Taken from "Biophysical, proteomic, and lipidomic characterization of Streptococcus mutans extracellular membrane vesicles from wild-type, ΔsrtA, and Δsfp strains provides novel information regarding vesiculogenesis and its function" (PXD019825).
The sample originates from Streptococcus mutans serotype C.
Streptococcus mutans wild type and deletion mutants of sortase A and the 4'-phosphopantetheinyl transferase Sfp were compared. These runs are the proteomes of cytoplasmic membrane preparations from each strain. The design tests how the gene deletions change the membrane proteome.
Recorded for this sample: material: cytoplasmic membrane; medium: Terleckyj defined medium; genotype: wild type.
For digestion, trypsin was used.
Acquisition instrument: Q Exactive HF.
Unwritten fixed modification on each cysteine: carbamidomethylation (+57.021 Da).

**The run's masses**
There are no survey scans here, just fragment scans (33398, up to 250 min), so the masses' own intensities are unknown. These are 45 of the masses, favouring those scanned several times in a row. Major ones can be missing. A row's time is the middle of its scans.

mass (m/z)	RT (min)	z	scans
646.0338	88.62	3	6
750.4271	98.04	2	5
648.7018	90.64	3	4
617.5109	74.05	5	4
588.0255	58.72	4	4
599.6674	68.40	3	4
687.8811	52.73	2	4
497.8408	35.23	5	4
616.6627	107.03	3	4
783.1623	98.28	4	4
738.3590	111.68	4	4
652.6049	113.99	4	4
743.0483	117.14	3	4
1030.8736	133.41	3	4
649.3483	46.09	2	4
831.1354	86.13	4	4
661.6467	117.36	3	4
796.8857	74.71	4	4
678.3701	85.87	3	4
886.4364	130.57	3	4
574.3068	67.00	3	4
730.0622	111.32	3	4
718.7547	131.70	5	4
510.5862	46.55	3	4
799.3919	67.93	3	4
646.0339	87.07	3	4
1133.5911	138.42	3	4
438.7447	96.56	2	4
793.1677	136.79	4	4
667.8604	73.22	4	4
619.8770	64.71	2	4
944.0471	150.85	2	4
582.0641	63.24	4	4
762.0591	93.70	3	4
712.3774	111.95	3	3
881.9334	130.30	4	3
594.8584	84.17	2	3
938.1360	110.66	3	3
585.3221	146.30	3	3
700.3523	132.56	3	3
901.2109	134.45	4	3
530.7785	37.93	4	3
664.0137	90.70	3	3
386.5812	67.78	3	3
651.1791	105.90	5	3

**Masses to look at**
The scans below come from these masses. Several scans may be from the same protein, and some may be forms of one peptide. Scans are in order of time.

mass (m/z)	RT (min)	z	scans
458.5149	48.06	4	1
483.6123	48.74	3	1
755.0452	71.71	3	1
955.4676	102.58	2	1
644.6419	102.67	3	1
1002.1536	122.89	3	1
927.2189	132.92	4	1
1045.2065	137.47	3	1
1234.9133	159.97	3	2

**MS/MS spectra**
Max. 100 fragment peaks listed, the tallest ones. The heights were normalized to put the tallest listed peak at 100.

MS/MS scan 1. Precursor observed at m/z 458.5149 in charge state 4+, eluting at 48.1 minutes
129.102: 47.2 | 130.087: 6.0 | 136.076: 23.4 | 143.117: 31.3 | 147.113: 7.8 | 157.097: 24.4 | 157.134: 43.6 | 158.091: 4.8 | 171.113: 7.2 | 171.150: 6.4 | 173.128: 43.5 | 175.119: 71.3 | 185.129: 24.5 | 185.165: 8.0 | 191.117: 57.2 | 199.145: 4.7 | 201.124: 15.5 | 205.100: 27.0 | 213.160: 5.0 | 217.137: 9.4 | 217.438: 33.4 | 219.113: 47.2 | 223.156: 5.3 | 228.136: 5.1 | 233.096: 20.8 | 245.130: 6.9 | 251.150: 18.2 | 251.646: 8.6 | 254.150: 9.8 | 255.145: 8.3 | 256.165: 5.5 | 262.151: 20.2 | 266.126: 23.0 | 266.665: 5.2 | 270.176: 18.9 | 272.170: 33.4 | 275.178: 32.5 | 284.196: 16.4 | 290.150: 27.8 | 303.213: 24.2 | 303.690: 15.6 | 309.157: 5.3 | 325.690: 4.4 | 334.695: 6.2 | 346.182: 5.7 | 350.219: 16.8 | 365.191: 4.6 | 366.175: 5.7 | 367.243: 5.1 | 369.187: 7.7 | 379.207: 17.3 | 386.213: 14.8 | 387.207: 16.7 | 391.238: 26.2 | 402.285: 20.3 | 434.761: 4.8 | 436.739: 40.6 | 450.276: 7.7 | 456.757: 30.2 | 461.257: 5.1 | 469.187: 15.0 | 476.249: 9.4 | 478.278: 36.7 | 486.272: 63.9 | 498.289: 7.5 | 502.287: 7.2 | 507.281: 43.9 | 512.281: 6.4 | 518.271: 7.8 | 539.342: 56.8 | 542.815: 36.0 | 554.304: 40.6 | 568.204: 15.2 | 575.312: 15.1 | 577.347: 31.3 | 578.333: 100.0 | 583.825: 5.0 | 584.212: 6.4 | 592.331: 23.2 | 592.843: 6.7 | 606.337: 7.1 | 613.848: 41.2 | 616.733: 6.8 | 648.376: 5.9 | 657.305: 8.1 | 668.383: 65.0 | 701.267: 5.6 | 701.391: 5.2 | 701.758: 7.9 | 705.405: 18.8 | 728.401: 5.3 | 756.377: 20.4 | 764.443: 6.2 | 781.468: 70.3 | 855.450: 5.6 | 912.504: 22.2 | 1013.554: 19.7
Rank 1: VLHQVAGLTMLEHVKR
Assignment confidence: very strong
From: Bifunctional protein GlmU (glmU, Q8DSX2)
Annotation: 158.091 y1-NH3; 175.119 y1; 185.165 a2; 213.160 b2; 228.136 int(VAG); 270.176 y4++; 303.213 y2; 325.690 y5-H2O++; 334.695 y5++; 346.182 int(LTM); 350.219 b3; 365.191 int(HQV); 366.175 int(EHV); 379.207 int(LHQ); 391.238 y6++; 402.285 y3; 456.757 y7++; 478.278 b4; 507.281 y8++; 539.342 y4; 577.347 b5; 583.825 y10-NH3++; 592.331 y10++; 648.376 b6; 668.383 y5; 705.405 b7; 764.443 y6-NH3; 781.468 y6; 912.504 y7; 1013.554 y8

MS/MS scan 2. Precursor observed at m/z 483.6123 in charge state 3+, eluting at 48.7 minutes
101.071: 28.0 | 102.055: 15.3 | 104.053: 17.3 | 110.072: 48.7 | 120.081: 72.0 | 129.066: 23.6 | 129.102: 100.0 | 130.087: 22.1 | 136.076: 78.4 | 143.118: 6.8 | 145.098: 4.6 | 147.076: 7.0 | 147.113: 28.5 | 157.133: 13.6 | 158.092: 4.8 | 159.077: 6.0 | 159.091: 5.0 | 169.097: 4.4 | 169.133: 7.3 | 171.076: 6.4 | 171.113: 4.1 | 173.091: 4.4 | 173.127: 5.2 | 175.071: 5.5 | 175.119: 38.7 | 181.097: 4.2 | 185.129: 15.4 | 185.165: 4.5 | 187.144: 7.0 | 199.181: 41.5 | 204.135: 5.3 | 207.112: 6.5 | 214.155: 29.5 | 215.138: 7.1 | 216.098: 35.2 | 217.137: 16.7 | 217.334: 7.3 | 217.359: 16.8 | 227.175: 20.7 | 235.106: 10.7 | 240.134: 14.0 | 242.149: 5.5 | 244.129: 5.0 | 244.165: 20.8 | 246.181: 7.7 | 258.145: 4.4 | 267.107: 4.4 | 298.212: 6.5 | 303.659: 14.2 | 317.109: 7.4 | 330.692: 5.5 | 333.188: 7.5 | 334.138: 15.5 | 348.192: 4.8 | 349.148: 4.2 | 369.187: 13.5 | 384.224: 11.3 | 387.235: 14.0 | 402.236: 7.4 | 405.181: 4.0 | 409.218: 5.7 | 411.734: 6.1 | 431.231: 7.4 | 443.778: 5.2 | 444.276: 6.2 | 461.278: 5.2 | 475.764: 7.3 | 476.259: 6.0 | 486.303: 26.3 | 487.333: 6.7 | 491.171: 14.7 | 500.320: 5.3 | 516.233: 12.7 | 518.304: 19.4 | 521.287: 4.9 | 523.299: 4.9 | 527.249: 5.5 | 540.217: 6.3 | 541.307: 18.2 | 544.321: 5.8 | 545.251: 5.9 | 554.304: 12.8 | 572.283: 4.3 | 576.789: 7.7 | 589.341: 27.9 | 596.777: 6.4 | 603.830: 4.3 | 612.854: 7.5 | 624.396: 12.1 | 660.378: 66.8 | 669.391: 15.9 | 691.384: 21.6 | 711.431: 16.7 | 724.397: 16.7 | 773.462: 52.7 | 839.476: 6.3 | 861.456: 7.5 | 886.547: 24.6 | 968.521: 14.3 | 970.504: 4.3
Rank 1: TNYAIILAAGKGTR
Assignment confidence: very strong
From: Bifunctional protein GlmU (glmU, Q8DSX2)
Annotation: 136.076 immonium Y; 158.092 y1-NH3; 175.119 y1; 216.098 b2; 298.212 int(AII); 330.692 y7++; 333.188 y3; 348.192 int(YAI); 349.148 int(NYA); 387.235 y8++; 443.778 y9++; 461.278 y4; 500.320 y10++; 518.304 y5; 589.341 y6; 660.378 y7; 773.462 y8; 886.547 y9
Likely also present: SSSNDIMLLEQSHALKR (4+, m/z 483.00): 175.071 b2; 487.333 y4; 491.171 b5; 624.396 y5; 968.521 y8

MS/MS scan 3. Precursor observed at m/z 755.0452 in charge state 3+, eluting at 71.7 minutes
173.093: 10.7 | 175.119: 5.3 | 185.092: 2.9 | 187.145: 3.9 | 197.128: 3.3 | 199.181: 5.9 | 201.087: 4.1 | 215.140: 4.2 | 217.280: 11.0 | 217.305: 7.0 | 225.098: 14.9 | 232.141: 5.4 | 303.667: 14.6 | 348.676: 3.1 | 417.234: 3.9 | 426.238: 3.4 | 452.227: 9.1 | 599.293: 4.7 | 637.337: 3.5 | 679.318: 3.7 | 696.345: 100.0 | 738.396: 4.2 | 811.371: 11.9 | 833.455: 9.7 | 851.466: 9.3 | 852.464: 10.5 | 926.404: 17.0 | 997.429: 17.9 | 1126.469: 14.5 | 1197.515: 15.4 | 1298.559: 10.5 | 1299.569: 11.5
Rank 1: SHKNVATILTAEADDPFGYGR picked at isotope +1
Assignment confidence: very strong
From: Bifunctional protein GlmU (glmU, Q8DSX2)
Annotation: 173.093 int(AT); 175.119 y1; 187.145 int(TI-CO); 197.128 int(TI-H2O); 201.087 int(AE); 215.140 int(TI); 225.098 b2; 232.141 y2; 348.676 y6++; 417.234 b8-H2O++; 426.238 b8++; 452.227 y4; 599.293 y5; 637.337 b6; 679.318 y6-NH3; 696.345 y6; 738.396 b7; 811.371 y7; 833.455 b8-H2O; 851.466 b8; 852.464 b8 13C; 926.404 y8; 997.429 y9; 1126.469 y10; 1197.515 y11; 1298.559 y12; 1299.569 y12 13C

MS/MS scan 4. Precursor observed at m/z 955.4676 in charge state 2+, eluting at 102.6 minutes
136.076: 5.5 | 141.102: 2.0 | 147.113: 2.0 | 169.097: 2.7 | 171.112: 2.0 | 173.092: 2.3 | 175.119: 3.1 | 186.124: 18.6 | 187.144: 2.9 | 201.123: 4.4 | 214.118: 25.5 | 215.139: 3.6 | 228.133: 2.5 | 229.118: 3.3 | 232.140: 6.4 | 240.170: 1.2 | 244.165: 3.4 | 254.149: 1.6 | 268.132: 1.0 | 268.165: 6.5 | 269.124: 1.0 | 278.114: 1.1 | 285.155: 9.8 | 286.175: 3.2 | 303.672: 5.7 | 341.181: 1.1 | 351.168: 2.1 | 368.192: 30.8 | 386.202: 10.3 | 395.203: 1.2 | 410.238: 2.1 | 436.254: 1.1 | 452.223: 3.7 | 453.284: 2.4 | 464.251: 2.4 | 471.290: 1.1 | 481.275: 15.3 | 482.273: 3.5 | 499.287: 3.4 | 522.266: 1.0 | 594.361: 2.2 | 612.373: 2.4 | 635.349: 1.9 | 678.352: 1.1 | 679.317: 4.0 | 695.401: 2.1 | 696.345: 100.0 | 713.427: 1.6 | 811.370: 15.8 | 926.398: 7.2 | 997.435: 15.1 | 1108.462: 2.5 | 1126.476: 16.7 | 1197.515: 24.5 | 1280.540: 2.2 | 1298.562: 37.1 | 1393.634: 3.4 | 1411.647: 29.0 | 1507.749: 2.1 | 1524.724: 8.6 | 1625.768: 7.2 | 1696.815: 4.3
Rank 1: NVATILTAEADDPFGYGR
Assignment confidence: very strong
From: Bifunctional protein GlmU (glmU, Q8DSX2)
Annotation: 136.076 immonium Y; 171.112 int(VA); 173.092 int(AT); 175.119 y1; 186.124 a2; 187.144 int(TI-CO); 214.118 b2; 215.139 int(TI); 232.140 y2; 268.132 b3-NH3; 268.165 int(ATI-H2O); 278.114 int(GYG); 285.155 b3; 286.175 int(ATI); 368.192 b4-H2O; 386.202 b4; 395.203 y3; 452.223 y4; 471.290 a5; 481.275 b5-H2O; 499.287 b5; 594.361 b6-H2O; 612.373 b6; 679.317 y6-NH3; 695.401 b7-H2O; 696.345 y6; 811.370 y7; 926.398 y8; 997.435 y9; 1108.462 y10-H2O; 1126.476 y10; 1197.515 y11; 1298.562 y12; 1393.634 y13-H2O; 1411.647 y13; 1524.724 y14; 1625.768 y15; 1696.815 y16

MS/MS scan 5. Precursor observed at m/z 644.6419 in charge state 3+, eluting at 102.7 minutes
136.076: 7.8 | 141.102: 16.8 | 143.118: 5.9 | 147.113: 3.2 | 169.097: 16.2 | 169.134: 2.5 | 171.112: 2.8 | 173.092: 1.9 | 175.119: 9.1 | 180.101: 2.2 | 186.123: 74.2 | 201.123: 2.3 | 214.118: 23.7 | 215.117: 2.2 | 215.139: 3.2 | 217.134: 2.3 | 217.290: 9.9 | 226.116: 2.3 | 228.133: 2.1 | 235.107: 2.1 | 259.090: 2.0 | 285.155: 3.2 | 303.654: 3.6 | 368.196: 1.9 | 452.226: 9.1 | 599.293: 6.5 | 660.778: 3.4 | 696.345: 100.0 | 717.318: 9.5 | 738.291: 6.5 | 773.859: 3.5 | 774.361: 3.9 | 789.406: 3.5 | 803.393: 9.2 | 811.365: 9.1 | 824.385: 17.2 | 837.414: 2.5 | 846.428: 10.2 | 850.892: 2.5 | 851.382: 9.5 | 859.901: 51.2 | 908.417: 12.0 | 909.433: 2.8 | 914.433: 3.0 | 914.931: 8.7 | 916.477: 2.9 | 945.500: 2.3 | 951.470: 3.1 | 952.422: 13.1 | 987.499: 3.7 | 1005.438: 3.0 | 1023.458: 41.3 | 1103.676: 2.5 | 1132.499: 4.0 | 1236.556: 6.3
Relative to scan 4, the neutral mass is about 21.98 Da heavier. The peaks in common include that scan's b2, b3, y1, y4, y6 and y7.
Rank 1: NVATILTAEADDPFGYGR, carrying a sodium ion in place of a proton (+21.982 Da) at an undetermined site
Assignment confidence: strong
From: Bifunctional protein GlmU (glmU, Q8DSX2)
Annotation: 136.076 immonium Y; 143.118 int(VA-CO); 171.112 int(VA); 173.092 int(AT); 175.119 y1; 186.123 a2; 214.118 b2; 215.139 int(TI); 285.155 b3; 368.196 b4-H2O; 452.226 y4; 599.293 y5; 660.778 y12++; 696.345 y6; 717.318 y13++; 773.859 y14++; 774.361 y14++ 13C; 811.365 y7; 824.385 y15++; 850.892 y16-H2O++; 851.382 y16-NH3++; 859.901 y16++; 909.433 y17++

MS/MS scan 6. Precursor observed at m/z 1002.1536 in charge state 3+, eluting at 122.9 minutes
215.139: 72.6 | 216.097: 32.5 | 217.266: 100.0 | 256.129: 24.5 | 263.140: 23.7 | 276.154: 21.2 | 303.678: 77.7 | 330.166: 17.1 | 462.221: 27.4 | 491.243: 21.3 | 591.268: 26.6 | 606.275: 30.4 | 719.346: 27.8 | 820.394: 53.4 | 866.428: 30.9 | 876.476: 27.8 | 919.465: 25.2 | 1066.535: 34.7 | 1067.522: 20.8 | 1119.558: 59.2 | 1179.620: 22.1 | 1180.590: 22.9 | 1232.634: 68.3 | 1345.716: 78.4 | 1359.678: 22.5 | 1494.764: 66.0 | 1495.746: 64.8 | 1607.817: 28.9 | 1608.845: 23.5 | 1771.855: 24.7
Rank 1: EINTNNAQGEYYLTDVISIFKEADEK
Assignment confidence: strong
From: Bifunctional protein GlmU (glmU, Q8DSX2)
Annotation: 215.139 a2; 276.154 y2; 330.166 int(LTD); 462.221 y4; 591.268 y5; 719.346 y6; 866.428 y7; 1066.535 y9; 1179.620 y10; 1494.764 y13

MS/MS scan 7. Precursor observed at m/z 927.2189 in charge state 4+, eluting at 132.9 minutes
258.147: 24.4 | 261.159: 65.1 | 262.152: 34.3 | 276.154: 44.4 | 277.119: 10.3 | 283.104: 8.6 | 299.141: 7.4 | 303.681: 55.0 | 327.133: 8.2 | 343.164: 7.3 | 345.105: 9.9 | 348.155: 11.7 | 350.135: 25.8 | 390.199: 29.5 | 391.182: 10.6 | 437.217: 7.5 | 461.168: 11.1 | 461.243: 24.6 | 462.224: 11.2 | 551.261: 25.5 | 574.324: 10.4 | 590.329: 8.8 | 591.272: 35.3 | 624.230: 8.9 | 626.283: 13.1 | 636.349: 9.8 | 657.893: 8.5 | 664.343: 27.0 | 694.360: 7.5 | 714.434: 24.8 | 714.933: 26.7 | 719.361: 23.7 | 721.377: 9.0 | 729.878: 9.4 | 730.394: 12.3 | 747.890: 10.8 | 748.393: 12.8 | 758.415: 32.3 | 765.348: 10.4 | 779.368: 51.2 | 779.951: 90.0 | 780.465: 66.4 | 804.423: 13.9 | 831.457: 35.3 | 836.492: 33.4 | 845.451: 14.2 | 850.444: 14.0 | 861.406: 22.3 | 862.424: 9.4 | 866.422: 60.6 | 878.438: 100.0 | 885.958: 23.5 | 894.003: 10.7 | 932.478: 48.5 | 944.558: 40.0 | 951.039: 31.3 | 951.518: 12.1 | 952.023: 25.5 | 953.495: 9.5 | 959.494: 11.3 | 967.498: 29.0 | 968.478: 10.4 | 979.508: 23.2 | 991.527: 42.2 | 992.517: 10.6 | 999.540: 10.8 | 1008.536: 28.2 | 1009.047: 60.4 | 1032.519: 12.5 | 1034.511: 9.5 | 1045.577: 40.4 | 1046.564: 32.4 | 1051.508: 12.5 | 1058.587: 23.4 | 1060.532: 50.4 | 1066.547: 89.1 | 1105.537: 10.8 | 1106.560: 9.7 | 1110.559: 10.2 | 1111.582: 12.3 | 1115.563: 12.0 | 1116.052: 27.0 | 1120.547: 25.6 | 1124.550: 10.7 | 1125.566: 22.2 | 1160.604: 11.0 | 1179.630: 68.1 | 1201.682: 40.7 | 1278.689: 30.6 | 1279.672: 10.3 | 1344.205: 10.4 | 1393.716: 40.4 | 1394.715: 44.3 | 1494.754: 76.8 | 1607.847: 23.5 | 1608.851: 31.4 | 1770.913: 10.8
Against scan 6, the neutral mass is about 701.41 Da heavier. Shared peaks include that scan's y2, y4, y5, y6, y7, y9, y10 and y13.
Rank 1: LFEALKEINTNNAQGEYYLTDVISIFKEADEK
Assignment confidence: very strong
From: Bifunctional protein GlmU (glmU, Q8DSX2)
Annotation: 258.147 y2-H2O; 261.159 b2; 276.154 y2; 277.119 int(FE); 299.141 int(YY-CO); 327.133 int(YY); 348.155 int(FEA); 350.135 int(GEY); 390.199 b3; 391.182 y3; 461.243 b4; 462.224 y4; 574.324 b5; 591.272 y5; 694.360 b12++; 719.361 y6; 721.377 b13-NH3++; 729.878 b13++; 747.890 y13++; 748.393 y13++ 13C; 804.423 y14++; 831.457 b7; 866.422 y7; 878.438 b16-NH3++; 885.958 y15++; 944.558 b8; 967.498 y16++; 968.478 b17++; 979.508 y8; 1051.508 y18-H2O++; 1058.587 b9; 1060.532 y18++; 1066.547 y9; 1106.560 b19++; 1115.563 y19-H2O++; 1116.052 y19-NH3++; 1124.550 y19++; 1179.630 y10; 1278.689 y11; 1393.716 y12; 1394.715 y12 13C; 1494.754 y13; 1607.847 y14; 1608.851 y14 13C; 1770.913 y15

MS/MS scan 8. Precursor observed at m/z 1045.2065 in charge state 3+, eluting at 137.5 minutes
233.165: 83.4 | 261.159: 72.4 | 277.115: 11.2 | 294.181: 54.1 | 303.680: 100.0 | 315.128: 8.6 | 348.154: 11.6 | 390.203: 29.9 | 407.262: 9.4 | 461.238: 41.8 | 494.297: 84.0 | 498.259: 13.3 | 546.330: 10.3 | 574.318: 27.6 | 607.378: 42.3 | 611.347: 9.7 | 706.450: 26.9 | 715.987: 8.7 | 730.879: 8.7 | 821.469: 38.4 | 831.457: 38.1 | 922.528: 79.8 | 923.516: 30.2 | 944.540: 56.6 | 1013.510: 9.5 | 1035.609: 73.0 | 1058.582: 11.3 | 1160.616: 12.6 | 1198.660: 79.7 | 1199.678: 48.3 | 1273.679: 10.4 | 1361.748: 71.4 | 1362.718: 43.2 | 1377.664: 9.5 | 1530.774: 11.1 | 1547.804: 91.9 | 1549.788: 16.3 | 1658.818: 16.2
Against scan 7, this peptide measures about 572.25 Da lighter. The peaks in common include that scan's b2, b3, b4, b5, b7, b8 and b9. Shifted by that mass: scan 7's y7 to 294.181 (y2 here), y8 to 407.262 (y3 here), y9 to 494.297 (y4 here), y10 to 607.378 (y5 here), y11 to 706.450 (y6 here).
Rank 1: LFEALKEINTNNAQGEYYLTDVISIFK
Assignment confidence: very strong
From: Bifunctional protein GlmU (glmU, Q8DSX2)
Annotation: 233.165 a2; 261.159 b2; 277.115 int(FE); 294.181 y2; 315.128 int(QGE); 348.154 int(FEA); 390.203 b3; 407.262 y3; 461.238 b4; 494.297 y4; 546.330 a5; 574.318 b5; 607.378 y5; 706.450 y6; 821.469 y7; 831.457 b7; 922.528 y8; 944.540 b8; 1035.609 y9; 1058.582 b9; 1198.660 y10; 1273.679 b11; 1361.748 y11; 1530.774 y13-NH3; 1547.804 y13; 1658.818 y14-NH3

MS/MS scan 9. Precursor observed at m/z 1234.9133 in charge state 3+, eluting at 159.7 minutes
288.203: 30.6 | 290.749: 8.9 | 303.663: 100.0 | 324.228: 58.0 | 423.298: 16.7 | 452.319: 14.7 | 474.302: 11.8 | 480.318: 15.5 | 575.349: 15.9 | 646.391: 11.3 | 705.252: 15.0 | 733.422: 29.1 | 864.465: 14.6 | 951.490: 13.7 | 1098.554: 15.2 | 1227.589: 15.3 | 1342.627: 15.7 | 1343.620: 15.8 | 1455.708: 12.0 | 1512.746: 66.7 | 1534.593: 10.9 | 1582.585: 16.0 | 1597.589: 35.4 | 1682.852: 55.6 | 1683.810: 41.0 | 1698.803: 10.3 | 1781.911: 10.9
Rank 1: no confident match

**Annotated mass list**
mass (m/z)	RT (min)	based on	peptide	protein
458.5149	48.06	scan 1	VLHQVAGLTMLEHVKR	glmU
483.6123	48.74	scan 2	TNYAIILAAGKGTR	glmU
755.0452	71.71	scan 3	SHKNVATILTAEADDPFGYGR picked at isotope +1	glmU
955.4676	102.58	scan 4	NVATILTAEADDPFGYGR	glmU
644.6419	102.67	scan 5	NVATILTAEADDPFGYGR and a sodium ion in place of a proton (+21.982 Da), position not fixed by the fragments	glmU
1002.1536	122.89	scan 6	EINTNNAQGEYYLTDVISIFKEADEK	glmU
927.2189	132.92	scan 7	LFEALKEINTNNAQGEYYLTDVISIFKEADEK	glmU
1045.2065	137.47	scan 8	LFEALKEINTNNAQGEYYLTDVISIFK	glmU
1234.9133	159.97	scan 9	unknown	-

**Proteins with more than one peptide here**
- Scans 1, 2, 3, 4, 5, 6, 7 and 8: 7 peptides of Bifunctional protein GlmU (glmU, Q8DSX2). These scans cover residues 2-15, 23-38, 120-140 and 180-211 of its 459 residues.